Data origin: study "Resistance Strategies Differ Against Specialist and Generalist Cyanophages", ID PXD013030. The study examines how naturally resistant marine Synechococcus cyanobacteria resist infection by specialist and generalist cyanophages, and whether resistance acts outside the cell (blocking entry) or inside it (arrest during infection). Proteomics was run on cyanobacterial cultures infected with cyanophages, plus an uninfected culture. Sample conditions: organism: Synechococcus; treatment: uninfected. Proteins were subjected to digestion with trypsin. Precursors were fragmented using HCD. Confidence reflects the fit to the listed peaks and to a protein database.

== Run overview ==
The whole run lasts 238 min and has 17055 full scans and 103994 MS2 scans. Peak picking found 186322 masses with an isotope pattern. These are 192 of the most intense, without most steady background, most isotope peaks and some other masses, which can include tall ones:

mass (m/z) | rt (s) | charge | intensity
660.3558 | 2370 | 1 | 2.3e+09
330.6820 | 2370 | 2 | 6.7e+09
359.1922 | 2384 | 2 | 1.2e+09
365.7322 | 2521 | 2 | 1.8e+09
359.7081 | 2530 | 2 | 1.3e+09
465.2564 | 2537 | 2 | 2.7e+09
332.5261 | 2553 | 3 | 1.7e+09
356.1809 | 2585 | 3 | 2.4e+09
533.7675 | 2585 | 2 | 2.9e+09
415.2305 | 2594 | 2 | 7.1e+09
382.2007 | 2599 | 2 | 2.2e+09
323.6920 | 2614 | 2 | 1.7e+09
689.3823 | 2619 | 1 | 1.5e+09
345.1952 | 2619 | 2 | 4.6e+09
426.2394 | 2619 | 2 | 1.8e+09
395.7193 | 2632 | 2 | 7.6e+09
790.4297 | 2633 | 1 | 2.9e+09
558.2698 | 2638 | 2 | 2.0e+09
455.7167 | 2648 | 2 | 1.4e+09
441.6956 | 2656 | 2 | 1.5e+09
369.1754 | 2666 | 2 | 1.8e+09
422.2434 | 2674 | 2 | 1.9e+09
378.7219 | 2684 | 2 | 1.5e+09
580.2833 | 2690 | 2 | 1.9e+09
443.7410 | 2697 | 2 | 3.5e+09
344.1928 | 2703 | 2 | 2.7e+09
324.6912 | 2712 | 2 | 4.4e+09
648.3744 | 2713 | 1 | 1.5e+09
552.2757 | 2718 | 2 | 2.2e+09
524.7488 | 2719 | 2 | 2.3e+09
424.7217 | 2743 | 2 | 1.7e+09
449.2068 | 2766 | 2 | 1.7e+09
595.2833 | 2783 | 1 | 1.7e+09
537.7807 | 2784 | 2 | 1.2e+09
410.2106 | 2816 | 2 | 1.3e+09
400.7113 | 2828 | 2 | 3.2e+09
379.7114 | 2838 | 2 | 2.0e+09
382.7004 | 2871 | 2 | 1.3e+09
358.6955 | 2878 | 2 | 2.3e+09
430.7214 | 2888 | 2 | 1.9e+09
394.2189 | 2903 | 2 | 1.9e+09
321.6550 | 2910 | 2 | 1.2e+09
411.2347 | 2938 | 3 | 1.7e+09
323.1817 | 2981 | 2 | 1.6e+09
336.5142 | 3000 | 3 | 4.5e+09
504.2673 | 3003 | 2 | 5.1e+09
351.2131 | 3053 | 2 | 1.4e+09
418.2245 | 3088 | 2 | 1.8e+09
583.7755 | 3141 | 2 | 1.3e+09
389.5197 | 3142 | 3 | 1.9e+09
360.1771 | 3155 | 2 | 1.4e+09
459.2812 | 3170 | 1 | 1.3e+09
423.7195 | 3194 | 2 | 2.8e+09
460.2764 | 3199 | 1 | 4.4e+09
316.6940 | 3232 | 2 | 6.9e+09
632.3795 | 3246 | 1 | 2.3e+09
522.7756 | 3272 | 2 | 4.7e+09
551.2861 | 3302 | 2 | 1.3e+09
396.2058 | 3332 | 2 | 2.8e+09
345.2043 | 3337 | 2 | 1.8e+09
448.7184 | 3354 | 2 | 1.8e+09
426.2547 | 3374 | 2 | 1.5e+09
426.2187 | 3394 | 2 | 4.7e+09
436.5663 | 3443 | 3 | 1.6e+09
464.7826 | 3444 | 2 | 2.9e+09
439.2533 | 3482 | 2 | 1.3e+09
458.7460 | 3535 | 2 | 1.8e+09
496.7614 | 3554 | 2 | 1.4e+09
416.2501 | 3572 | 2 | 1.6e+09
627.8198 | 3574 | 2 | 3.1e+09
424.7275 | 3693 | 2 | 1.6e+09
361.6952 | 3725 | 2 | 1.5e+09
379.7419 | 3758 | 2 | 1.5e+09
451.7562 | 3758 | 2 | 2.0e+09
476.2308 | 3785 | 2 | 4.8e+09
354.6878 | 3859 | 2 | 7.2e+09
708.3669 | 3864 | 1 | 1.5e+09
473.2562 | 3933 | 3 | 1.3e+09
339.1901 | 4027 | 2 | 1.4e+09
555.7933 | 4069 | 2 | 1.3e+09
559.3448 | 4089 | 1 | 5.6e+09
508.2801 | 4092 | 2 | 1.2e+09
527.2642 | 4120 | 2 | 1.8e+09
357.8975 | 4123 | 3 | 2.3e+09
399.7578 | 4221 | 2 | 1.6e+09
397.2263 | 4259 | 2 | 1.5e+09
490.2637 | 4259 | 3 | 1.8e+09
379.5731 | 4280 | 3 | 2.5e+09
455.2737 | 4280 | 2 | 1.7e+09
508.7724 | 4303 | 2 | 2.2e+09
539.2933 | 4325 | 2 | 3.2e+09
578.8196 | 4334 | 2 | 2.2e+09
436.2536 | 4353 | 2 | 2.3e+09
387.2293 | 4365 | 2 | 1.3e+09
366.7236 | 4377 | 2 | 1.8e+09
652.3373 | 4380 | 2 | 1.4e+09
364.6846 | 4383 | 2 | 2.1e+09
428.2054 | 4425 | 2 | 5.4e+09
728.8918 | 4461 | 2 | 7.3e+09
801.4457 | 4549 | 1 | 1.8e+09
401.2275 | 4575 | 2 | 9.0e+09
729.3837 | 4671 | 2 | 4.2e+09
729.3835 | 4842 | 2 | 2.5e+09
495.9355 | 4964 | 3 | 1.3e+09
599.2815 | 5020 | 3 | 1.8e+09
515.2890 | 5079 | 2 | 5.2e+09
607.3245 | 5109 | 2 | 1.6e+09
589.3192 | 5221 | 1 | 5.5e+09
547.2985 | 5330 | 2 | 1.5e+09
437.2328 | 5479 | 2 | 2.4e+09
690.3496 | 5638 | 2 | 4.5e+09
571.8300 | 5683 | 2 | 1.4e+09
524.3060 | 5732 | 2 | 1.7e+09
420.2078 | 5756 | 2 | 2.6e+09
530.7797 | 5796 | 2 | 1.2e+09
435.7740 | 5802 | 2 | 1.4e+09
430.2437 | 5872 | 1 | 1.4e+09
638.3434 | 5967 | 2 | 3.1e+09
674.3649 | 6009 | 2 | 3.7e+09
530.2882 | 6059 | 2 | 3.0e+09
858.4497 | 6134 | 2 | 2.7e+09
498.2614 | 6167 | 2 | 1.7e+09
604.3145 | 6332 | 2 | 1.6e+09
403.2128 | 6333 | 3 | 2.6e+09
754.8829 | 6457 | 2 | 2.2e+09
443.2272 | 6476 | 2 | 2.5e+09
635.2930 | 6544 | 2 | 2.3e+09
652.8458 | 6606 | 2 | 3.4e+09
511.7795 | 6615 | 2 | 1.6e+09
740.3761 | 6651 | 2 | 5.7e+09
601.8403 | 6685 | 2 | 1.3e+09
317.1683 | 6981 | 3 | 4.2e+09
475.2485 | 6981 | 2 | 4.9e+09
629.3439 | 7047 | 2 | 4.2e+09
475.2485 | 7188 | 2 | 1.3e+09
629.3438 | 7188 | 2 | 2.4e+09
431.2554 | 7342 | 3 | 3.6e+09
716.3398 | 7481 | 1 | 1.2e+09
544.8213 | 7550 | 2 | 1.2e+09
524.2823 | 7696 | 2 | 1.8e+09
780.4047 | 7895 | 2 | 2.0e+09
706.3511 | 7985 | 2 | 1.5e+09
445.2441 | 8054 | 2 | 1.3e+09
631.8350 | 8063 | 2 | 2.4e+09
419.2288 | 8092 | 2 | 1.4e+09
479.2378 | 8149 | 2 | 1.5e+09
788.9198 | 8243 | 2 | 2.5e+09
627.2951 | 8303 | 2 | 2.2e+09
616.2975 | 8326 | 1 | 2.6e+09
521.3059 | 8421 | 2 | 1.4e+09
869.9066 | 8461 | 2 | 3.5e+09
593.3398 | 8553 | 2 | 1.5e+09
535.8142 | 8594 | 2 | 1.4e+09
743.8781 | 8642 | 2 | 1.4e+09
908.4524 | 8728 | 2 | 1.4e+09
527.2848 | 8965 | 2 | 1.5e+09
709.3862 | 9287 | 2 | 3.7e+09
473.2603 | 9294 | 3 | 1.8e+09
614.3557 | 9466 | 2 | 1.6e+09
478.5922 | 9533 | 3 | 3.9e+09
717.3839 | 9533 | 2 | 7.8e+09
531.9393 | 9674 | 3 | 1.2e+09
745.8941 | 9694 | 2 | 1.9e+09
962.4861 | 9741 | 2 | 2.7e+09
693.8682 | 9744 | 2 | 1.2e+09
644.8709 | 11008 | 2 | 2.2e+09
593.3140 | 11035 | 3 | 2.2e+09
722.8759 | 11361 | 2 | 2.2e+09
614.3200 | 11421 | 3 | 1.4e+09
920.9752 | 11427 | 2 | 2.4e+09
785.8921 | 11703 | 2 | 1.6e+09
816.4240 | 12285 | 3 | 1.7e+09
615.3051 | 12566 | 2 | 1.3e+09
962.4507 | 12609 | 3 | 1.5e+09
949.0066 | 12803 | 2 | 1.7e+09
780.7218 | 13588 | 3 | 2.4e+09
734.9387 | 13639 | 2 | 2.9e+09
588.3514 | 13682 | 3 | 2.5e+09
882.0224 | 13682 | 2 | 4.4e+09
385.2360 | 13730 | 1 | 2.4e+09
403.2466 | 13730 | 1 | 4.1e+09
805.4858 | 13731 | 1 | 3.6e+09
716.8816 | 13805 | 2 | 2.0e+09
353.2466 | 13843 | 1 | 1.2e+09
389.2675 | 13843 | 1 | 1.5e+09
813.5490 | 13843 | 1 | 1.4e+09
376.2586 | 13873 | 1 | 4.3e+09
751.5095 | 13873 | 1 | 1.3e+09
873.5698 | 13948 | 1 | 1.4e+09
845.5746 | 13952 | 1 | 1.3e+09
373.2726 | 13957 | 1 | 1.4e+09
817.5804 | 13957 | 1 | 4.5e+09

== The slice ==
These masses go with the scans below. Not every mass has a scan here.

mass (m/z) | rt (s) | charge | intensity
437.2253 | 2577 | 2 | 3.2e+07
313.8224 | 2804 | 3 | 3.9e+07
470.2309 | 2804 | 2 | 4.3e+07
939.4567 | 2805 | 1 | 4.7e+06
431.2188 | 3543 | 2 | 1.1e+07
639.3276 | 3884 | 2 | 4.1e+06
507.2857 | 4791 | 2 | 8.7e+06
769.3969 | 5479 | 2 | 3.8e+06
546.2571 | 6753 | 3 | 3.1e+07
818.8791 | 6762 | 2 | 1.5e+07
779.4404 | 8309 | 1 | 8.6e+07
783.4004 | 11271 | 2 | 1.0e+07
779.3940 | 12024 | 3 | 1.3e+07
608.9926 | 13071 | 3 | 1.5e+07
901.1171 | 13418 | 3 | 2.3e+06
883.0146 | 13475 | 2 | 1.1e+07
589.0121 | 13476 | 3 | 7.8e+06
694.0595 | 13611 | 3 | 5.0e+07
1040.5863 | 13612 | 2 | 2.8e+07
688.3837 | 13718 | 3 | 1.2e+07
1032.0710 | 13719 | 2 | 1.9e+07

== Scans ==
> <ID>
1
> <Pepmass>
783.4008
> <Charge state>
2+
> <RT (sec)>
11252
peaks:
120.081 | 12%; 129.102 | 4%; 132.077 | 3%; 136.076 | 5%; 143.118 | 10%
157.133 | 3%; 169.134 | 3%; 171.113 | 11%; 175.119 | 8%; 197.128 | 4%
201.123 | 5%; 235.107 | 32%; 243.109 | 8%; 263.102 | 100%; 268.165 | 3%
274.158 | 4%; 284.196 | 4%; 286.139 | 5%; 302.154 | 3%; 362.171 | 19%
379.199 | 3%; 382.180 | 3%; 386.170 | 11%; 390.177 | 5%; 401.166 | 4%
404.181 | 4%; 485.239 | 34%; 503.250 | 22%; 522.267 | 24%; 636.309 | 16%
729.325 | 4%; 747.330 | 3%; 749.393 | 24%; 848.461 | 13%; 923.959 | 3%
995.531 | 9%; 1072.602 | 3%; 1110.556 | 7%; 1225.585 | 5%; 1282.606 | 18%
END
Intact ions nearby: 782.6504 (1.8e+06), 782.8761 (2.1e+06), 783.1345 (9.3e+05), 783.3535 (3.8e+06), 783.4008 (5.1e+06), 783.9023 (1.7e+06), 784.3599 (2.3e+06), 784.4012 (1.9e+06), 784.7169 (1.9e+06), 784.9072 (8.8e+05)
Ion assignments: y1 = 175.119, y4 = 522.267, y5 = 636.309, y6 = 749.393, y7 = 848.461, y8 = 995.531, y9 = 1110.556, y10 = 1225.585, y11 = 1282.606, b2 = 171.113, b3 = 284.196, a2 = 143.118, int(LGD) = 286.139, int(DFV) = 362.171, int(LGDD) = 401.166, immonium F = 120.081, immonium Y = 136.076
Top candidate: GLLGDDFVLNPSYR
Reliability: 0.99
Lower-ranked matches: -

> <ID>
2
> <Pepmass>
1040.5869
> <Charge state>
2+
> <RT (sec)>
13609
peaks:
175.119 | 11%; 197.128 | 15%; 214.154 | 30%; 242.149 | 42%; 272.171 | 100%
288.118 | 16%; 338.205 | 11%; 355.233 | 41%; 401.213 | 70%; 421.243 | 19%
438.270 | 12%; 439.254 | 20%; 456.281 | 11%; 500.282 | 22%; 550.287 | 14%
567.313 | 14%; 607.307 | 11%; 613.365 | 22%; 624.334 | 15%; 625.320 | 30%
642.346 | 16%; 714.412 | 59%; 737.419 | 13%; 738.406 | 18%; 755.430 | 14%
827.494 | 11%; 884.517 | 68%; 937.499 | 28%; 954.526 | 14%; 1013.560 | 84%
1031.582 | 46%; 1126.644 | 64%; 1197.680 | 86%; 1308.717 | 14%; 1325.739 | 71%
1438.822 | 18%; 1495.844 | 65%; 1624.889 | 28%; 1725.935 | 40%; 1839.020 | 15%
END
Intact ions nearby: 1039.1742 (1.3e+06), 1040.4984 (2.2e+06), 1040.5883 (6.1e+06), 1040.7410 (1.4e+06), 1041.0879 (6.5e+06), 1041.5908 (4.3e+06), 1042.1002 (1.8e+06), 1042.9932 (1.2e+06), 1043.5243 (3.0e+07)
Ion assignments: y1 = 175.119, y2 = 272.171, y3 = 401.213, y4 = 500.282, y5 = 613.365, y6 = 714.412, y7 = 827.494, y8 = 884.517, y9 = 1013.560, y10 = 1126.644, y11 = 1197.680, y12 = 1325.739, y13 = 1438.822, y14 = 1495.844, y15 = 1624.889, y16 = 1725.935, y17 = 1839.020, b2 = 242.149, b3 = 355.233, b4 = 456.281, b6 = 642.346, b7 = 755.430, b9 = 954.526, y12-NH3 = 1308.717, b3-NH3 = 338.205, b4-H2O = 438.270, b4-NH3 = 439.254, b5-H2O = 567.313, b6-H2O = 624.334, b6-NH3 = 625.320, b7-H2O = 737.419, b7-NH3 = 738.406, b9-NH3 = 937.499, a2 = 214.154, precursor-H2O++ = 1031.582, int(TEG) = 288.118
Top candidate: QLLTEGLQAIEGITLVEPR
Reliability: 0.99
Lower-ranked matches: -

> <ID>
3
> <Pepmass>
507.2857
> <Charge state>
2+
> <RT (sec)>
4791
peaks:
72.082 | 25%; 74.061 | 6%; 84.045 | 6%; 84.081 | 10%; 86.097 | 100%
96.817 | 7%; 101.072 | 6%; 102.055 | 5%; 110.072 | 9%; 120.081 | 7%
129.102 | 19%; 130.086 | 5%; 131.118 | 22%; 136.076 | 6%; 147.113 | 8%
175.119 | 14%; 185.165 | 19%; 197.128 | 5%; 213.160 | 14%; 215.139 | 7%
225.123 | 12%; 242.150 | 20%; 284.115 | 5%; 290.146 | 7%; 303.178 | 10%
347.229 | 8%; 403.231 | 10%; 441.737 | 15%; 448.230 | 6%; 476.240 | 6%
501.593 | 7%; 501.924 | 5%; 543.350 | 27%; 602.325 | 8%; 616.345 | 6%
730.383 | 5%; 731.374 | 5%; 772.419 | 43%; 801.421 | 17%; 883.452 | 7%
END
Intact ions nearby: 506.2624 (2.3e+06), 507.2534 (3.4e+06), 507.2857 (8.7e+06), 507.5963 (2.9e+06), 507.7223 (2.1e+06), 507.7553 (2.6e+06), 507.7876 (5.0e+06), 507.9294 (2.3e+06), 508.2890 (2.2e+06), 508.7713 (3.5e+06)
Ion assignments: y1 = 147.113, y3 = 347.229, y5 = 543.350, y8 = 772.419, b2 = 242.150, y1-H2O = 129.102, y1-NH3 = 130.086, y9-NH3 = 883.452, y9-H2O++ = 441.737, b2-NH3 = 225.123, int(PV) = 197.128, immonium V = 72.082, immonium Q-NH3 = 84.045, immonium K-NH3 = 84.081, immonium L/I = 86.097, immonium Q = 101.072
Top candidate: LQGGDPVSLK
Reliability: 0.90
Lower-ranked matches: -

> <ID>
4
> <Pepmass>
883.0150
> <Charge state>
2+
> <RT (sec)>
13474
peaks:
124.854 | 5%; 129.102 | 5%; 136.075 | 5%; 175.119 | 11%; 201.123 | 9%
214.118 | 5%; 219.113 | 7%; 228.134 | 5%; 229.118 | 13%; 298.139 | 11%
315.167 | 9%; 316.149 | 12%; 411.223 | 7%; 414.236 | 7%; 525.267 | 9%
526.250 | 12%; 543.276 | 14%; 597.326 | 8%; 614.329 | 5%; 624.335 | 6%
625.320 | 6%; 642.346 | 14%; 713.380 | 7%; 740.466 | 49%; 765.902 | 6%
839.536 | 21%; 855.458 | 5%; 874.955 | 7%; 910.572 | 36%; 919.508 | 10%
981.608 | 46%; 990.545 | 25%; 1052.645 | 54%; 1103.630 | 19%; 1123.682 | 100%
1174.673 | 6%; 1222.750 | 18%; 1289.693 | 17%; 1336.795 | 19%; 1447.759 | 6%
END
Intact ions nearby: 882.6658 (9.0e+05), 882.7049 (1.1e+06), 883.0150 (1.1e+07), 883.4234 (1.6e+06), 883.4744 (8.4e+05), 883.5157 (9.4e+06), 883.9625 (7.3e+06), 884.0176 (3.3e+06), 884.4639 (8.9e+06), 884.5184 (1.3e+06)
Ion assignments: y1 = 175.119, y6 = 740.466, y7 = 839.536, y8 = 910.572, y9 = 981.608, y10 = 1052.645, y11 = 1123.682, y12 = 1222.750, y13 = 1336.795, b2 = 229.118, b3 = 316.149, b5 = 543.276, b6 = 642.346, b7 = 713.380, b9 = 855.458, b3-H2O = 298.139, b4-H2O = 411.223, b5-H2O = 525.267, b5-NH3 = 526.250, b6-H2O = 624.335, b6-NH3 = 625.320, a2 = 201.123, int(NV) = 214.118, int(LN) = 228.134, int(SLN) = 315.167, int(SLNV) = 414.236
Top candidate: VESLNVAAAAVPLLLER
Reliability: 0.99
Lower-ranked matches: -

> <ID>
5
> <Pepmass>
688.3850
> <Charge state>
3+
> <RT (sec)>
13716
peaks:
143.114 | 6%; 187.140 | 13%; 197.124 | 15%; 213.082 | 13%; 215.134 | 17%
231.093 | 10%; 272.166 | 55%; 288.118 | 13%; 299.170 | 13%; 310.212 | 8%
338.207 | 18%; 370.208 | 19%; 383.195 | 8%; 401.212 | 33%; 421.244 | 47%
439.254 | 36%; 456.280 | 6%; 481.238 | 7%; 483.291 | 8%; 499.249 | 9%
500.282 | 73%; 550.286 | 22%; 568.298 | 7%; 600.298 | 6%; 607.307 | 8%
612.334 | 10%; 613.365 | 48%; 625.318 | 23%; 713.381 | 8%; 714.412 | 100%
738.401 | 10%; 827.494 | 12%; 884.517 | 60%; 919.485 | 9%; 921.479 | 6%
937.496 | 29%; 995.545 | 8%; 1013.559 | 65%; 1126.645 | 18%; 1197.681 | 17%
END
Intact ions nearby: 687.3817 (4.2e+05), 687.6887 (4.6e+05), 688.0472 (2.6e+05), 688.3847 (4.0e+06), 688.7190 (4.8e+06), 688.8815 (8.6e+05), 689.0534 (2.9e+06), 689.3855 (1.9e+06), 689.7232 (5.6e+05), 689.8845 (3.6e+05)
Relative to scan 2, this peptide measures about 17.03 Da lighter. The peaks in common include that scan's y4, y5, y6, y7, y8, y9, y10 and y11. Shifted by that mass: that scan's b3 to 338.207, b4 to 439.254, b6 to 625.318, b7 to 738.401, b9 to 937.496.
Ion assignments: y3 = 401.212, y4 = 500.282, y5 = 613.365, y6 = 714.412, y7 = 827.494, y8 = 884.517, y9 = 1013.559, y10 = 1126.645, y11 = 1197.681, b3 = 338.207, b4 = 439.254, b5 = 568.298, b6 = 625.318, b7 = 738.401, b9 = 937.496, y9-H2O = 995.545, b4-H2O = 421.244, b5-H2O = 550.286, b6-H2O = 607.307, b9-H2O = 919.485, a3 = 310.212, int(TEG) = 288.118, int(GLQ) = 299.170, int(GLQA) = 370.208
Top candidate: (-17.03)-QLLTEGLQAIEGITLVEPR
Reliability: 0.99
Lower-ranked matches: -

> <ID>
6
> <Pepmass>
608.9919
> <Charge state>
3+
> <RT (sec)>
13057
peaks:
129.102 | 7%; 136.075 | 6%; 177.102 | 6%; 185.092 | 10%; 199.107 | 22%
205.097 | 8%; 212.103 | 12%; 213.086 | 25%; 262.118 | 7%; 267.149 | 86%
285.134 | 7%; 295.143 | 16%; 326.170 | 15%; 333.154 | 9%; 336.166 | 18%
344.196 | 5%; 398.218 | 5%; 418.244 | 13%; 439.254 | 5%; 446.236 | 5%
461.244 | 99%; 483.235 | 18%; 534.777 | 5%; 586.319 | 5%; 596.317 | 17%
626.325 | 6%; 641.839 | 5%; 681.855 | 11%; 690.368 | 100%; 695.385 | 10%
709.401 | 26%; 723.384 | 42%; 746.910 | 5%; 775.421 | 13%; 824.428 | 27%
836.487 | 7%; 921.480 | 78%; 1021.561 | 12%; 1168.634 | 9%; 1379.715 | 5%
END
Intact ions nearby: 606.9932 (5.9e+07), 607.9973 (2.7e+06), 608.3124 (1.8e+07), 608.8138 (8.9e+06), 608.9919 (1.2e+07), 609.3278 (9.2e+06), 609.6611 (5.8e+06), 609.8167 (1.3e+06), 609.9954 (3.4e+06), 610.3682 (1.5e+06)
Ion assignments: y7 = 836.487, y9 = 1021.561, y10 = 1168.634, y11++ = 641.839, y12 = 1379.715, y12++ = 690.368, y13++ = 746.910, y14++ = 775.421, b4 = 333.154, b5 = 446.236, y1-H2O = 129.102, y12-NH3++ = 681.855, a5 = 418.244, int(GFG) = 262.118
Top candidate: AGFGLPNFGQLTEAFKK
Reliability: 0.90
Lower-ranked matches: -

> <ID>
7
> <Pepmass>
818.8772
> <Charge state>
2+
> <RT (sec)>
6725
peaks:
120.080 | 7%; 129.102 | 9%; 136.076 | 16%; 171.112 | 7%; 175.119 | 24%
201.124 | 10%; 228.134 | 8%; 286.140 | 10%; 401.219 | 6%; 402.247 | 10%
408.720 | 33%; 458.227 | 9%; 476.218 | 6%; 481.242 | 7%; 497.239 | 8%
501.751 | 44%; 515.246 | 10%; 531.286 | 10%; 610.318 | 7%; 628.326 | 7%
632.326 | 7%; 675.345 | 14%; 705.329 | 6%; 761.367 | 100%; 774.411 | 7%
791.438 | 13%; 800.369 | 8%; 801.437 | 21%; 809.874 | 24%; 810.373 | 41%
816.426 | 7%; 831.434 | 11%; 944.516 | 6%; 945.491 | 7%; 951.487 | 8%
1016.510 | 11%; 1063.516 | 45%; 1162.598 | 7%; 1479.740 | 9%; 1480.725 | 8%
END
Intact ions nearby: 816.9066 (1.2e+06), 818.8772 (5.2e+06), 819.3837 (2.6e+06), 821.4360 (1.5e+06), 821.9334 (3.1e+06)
Ion assignments: y1 = 175.119, y3 = 402.247, y4 = 531.286, y6 = 816.426, y8++ = 501.751, y13++ = 761.367, b3 = 286.140, a2 = 201.124, precursor-H2O++ = 809.874, precursor-NH3++ = 810.373, int(LG) = 171.112, int(NI) = 228.134, immonium F = 120.080
Top candidate: DLGFSDADREENIR
Reliability: 0.90
Lower-ranked matches: -

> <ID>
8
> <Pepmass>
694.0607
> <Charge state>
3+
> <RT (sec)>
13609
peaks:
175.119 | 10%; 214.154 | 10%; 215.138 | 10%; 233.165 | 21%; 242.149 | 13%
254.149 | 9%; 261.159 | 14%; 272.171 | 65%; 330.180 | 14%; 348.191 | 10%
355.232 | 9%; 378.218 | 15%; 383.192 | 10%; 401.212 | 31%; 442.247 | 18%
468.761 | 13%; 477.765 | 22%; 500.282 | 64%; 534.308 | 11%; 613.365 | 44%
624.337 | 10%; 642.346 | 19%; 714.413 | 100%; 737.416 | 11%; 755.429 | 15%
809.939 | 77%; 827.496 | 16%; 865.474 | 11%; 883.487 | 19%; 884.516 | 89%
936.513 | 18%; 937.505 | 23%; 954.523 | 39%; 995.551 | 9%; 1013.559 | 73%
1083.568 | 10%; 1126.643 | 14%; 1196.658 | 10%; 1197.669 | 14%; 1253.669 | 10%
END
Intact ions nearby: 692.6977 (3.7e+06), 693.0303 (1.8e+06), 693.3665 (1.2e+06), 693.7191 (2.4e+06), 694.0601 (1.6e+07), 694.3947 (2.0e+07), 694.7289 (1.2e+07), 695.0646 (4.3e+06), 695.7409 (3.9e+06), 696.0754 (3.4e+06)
The same neutral mass as scan 2, at another charge and at about the same time. Recurring here: that scan's y3, y4, y5, y6, y7, y8, y9 and y10.
Ion assignments: y1 = 175.119, y2 = 272.171, y3 = 401.212, y4 = 500.282, y5 = 613.365, y6 = 714.413, y7 = 827.496, y8 = 884.516, y9 = 1013.559, y10 = 1126.643, b2 = 242.149, b3 = 355.232, b6 = 642.346, b7 = 755.429, b8 = 883.487, b9 = 954.523, b11 = 1196.658, b12 = 1253.669, y9-H2O = 995.551, b6-H2O = 624.337, b7-H2O = 737.416, b8-H2O = 865.474, b9-H2O = 936.513, a2 = 214.154, int(LT) = 215.138, b11 M+1 = 1197.669
Top candidate: QLLTEGLQAIEGITLVEPR
Reliability: 0.99
Lower-ranked matches: -

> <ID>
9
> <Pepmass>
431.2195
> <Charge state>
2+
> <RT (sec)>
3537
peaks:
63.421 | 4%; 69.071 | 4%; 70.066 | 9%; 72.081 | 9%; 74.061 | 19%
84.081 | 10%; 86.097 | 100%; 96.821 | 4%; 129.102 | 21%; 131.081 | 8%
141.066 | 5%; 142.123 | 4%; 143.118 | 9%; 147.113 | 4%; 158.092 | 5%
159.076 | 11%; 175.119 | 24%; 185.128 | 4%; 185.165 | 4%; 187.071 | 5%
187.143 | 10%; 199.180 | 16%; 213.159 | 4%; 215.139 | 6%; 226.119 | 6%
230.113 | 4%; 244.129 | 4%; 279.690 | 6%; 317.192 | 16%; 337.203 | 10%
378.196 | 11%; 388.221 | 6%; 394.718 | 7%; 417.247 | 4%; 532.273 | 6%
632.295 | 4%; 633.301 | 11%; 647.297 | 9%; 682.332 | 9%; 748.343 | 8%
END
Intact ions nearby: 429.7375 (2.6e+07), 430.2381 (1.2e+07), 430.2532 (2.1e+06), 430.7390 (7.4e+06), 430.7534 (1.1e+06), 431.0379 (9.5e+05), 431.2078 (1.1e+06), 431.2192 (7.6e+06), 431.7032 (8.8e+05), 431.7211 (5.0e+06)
Ion assignments: y1 = 175.119, y3 = 417.247, y4 = 532.273, y5 = 647.297, y6 = 748.343, b2 = 215.139, y1-NH3 = 158.092, a2 = 187.143, immonium T = 74.061, immonium L/I = 86.097
Top candidate: ITDDLER
Reliability: 0.99
Lower-ranked matches: -

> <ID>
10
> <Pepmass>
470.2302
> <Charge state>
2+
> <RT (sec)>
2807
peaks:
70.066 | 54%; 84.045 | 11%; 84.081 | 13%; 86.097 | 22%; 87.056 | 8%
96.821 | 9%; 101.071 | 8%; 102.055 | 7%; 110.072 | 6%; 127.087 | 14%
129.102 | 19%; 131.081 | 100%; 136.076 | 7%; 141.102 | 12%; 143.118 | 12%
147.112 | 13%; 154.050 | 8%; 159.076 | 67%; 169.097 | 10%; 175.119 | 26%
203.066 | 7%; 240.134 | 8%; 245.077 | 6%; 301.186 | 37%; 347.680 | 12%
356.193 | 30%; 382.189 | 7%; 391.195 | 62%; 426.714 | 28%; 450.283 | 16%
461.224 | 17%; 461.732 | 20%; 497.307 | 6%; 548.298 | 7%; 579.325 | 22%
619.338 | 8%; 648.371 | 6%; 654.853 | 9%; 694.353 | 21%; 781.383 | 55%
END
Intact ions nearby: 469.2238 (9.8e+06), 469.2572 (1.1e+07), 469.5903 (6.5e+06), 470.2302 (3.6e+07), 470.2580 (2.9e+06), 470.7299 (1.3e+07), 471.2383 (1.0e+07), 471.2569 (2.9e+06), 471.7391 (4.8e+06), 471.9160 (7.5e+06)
Ion assignments: y1 = 175.119, y3 = 450.283, y4 = 579.325, y5 = 694.353, y5++ = 347.680, y6 = 781.383, y6++ = 391.195, y7++ = 426.714, b2 = 159.076, y6-H2O++ = 382.189, a2 = 131.081, precursor-H2O++ = 461.224, int(SD) = 203.066, int(DE) = 245.077, immonium E-H2O = 84.045, immonium K-NH3 = 84.081, immonium E = 102.055
Top candidate: SASDEFKR
Reliability: 0.99
Lower-ranked matches: -

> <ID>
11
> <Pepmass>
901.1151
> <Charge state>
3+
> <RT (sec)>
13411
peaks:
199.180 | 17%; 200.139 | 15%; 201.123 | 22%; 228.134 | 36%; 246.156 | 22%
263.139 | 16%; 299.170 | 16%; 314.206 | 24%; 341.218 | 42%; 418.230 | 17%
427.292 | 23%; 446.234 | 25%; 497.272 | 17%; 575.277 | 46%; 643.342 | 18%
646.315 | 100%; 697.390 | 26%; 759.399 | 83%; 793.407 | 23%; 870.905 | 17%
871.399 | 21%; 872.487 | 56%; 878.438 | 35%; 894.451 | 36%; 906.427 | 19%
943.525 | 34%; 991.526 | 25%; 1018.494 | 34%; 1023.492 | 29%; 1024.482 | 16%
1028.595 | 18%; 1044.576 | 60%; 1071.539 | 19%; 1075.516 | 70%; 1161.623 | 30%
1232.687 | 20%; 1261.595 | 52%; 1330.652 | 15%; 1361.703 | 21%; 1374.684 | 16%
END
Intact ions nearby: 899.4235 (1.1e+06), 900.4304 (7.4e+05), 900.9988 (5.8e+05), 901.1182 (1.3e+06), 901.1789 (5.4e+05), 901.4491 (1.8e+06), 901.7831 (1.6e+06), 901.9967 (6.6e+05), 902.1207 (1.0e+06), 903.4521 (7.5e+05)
Ion assignments: y2 = 246.156, y4 = 446.234, y5 = 575.277, y6 = 646.315, y7 = 759.399, y8 = 872.487, y9 = 943.525, y10 = 1044.576, b6 = 643.342, b11 = 1071.539, b5-H2O = 497.272, int(IQG) = 299.170
Top candidate: QSVSIQGGSNLNEDEVTALLAEAEAR
Reliability: 0.90
Lower-ranked matches: -

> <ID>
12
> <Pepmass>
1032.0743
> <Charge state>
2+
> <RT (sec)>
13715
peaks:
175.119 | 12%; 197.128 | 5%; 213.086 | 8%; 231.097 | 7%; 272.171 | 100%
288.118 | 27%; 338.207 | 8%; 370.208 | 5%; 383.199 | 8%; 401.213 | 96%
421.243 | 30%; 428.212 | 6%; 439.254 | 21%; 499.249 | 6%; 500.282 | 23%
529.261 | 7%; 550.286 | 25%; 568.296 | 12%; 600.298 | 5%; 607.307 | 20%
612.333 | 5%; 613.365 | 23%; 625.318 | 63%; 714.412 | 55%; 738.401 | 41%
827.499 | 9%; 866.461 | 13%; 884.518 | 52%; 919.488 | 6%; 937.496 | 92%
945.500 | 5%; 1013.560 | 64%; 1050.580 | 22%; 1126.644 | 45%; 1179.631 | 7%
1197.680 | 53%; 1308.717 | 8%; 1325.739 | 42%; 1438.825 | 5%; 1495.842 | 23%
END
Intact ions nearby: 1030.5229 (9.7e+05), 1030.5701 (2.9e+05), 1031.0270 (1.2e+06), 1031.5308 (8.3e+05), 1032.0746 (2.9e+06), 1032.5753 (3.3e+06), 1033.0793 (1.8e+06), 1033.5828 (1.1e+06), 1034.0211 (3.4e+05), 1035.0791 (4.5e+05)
Same neutral mass as scan 5, in a different charge state and at about the same time. Shared peaks include that scan's y4, y5, y6, y7, y8, y9, y10 and y11.
Ion assignments: y1 = 175.119, y2 = 272.171, y3 = 401.213, y4 = 500.282, y5 = 613.365, y6 = 714.412, y7 = 827.499, y8 = 884.518, y9 = 1013.560, y10 = 1126.644, y11 = 1197.680, y12 = 1325.739, y13 = 1438.825, y14 = 1495.842, b3 = 338.207, b4 = 439.254, b5 = 568.296, b6 = 625.318, b7 = 738.401, b8 = 866.461, b9 = 937.496, b10 = 1050.580, b11 = 1179.631, y3-H2O = 383.199, y12-NH3 = 1308.717, b4-H2O = 421.243, b5-H2O = 550.286, b6-H2O = 607.307, b9-H2O = 919.488, a2 = 197.128, int(TE-H2O) = 213.086, int(TE) = 231.097, int(TEG) = 288.118, int(GLQA) = 370.208, int(EGLQ) = 428.212
Top candidate: (-17.03)-QLLTEGLQAIEGITLVEPR
Reliability: 0.99
Lower-ranked matches: -

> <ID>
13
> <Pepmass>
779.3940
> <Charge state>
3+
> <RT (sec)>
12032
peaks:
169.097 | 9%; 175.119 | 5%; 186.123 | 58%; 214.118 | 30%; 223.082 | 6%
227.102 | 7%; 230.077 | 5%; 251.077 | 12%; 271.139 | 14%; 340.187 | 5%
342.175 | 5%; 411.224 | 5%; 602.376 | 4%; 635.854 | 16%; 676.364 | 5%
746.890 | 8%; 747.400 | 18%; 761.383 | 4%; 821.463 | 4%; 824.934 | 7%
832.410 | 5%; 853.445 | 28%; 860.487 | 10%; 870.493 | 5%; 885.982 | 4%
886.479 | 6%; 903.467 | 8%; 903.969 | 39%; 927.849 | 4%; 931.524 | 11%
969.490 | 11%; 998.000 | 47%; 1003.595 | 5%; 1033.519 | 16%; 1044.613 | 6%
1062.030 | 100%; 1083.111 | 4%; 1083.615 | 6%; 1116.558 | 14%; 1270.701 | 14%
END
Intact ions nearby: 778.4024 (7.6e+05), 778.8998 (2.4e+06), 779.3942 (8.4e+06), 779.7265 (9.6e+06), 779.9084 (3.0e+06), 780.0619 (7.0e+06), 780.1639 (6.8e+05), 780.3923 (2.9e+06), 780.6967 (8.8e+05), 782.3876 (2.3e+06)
Ion assignments: y1 = 175.119, y5 = 602.376, y8 = 903.467, y13++ = 746.890, y15++ = 824.934, y16++ = 853.445, y17++ = 903.969, y18++ = 969.490, y19++ = 998.000, y20++ = 1033.519, y21++ = 1062.030, b2 = 214.118, b3 = 271.139, b4 = 342.175, a2 = 186.123
Top candidate: NVGAGMTGGVTFLLDEGDRVTAR
Reliability: 0.99
Lower-ranked matches: -

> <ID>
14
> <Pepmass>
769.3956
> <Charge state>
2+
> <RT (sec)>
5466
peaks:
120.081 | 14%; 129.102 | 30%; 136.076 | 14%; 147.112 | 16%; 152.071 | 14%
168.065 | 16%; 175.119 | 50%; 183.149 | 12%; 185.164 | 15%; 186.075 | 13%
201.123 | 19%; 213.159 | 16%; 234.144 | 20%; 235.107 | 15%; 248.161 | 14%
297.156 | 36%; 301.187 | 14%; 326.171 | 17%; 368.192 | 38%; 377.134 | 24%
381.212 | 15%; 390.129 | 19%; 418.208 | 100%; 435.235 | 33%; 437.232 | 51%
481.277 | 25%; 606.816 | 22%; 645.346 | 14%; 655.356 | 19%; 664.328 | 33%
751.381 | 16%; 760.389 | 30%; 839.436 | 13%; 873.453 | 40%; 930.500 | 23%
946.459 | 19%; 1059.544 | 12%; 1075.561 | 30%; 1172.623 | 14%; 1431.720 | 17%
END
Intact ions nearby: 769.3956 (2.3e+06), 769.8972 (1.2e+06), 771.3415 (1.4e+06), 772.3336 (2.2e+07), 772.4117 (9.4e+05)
Ion assignments: y1 = 147.112, y2 = 248.161, y11 = 1075.561, y12++ = 606.816, y13++ = 664.328, b3 = 326.171, y1-H2O = 129.102, y3-H2O = 301.187, a2 = 183.149, precursor-H2O++ = 760.389
Top candidate: PIDHGADVVVESATK
Reliability: 0.85
Lower-ranked matches: -

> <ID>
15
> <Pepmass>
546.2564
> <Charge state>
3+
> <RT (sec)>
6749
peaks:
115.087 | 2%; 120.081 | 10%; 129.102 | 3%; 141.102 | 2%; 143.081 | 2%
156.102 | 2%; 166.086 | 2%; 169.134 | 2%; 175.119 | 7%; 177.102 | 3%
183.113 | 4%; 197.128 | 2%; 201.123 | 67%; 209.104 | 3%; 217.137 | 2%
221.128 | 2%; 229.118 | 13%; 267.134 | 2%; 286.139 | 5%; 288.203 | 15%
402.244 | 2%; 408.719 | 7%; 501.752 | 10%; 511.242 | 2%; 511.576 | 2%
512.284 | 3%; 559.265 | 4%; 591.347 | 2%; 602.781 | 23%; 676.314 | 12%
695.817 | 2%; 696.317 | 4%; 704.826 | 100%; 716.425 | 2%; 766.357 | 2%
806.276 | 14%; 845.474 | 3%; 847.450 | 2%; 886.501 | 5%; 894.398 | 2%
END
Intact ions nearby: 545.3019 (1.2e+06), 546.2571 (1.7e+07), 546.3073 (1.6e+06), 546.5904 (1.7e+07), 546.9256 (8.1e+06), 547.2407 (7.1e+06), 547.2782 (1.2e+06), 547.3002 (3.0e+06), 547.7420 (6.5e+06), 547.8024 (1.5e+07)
The same neutral mass as scan 7, in a different charge state and at about the same time. The peaks in common include scan 7's b3, y1, y3 and y8++.
Ion assignments: y1 = 175.119, y2 = 288.203, y3 = 402.244, y6++ = 408.719, y8++ = 501.752, y9++ = 559.265, y10++ = 602.781, y11++ = 676.314, y12++ = 704.826, b2 = 229.118, b3 = 286.139, y12-H2O++ = 695.817, y12-NH3++ = 696.317, a2 = 201.123, immonium F = 120.081
Top candidate: DLGFSDADREENIR
Reliability: 0.99
Lower-ranked matches: -

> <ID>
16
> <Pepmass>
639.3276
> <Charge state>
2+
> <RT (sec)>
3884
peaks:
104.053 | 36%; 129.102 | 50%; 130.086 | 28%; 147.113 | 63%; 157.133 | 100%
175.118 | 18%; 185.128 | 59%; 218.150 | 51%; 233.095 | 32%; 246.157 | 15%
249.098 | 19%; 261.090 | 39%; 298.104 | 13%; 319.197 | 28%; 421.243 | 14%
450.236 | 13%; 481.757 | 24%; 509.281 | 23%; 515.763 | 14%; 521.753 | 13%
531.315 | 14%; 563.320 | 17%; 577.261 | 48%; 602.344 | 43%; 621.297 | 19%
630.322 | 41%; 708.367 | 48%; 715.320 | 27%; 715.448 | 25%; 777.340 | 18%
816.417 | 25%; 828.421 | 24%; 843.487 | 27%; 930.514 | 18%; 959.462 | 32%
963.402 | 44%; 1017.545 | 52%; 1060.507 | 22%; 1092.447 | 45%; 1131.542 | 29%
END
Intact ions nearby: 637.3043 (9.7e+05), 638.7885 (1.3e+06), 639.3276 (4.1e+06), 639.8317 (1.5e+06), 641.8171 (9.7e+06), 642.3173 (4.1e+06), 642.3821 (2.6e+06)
Ion assignments: y1 = 147.113, y2 = 218.150, y3 = 319.197, y4 = 450.236, y5 = 563.320, y8++ = 481.757, b7 = 828.421, b8 = 959.462, b9 = 1060.507, b10 = 1131.542, y1-H2O = 129.102, y1-NH3 = 130.086, b9-H2O++ = 521.753, precursor-H2O++ = 630.322, immonium M = 104.053
Top candidate: LSDRQDLMTAK
Reliability: 0.99
Lower-ranked matches: -
Likely interfering peptide: MESSGAIAMRPK, charge 2, m/z 639.32; its peaks: b2 = 261.090, y5 = 602.344, y8 = 843.487, y9 = 930.514, y10 = 1017.545

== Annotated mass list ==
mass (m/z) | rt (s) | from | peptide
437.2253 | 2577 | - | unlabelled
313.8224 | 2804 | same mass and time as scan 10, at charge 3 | SASDEFKR
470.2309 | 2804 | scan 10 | SASDEFKR
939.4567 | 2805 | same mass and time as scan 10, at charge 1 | SASDEFKR
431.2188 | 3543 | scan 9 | ITDDLER
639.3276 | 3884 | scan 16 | LSDRQDLMTAK
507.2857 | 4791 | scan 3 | LQGGDPVSLK
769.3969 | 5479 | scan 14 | PIDHGADVVVESATK
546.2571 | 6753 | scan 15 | DLGFSDADREENIR
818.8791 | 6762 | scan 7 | DLGFSDADREENIR
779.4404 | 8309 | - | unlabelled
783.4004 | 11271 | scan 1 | GLLGDDFVLNPSYR
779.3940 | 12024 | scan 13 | NVGAGMTGGVTFLLDEGDRVTAR
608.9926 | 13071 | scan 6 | AGFGLPNFGQLTEAFKK
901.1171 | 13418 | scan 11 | QSVSIQGGSNLNEDEVTALLAEAEAR
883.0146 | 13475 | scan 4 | VESLNVAAAAVPLLLER
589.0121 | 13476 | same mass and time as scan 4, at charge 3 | VESLNVAAAAVPLLLER
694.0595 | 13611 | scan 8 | QLLTEGLQAIEGITLVEPR
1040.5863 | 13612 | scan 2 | QLLTEGLQAIEGITLVEPR
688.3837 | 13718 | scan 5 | (-17.03)-QLLTEGLQAIEGITLVEPR
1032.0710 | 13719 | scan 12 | (-17.03)-QLLTEGLQAIEGITLVEPR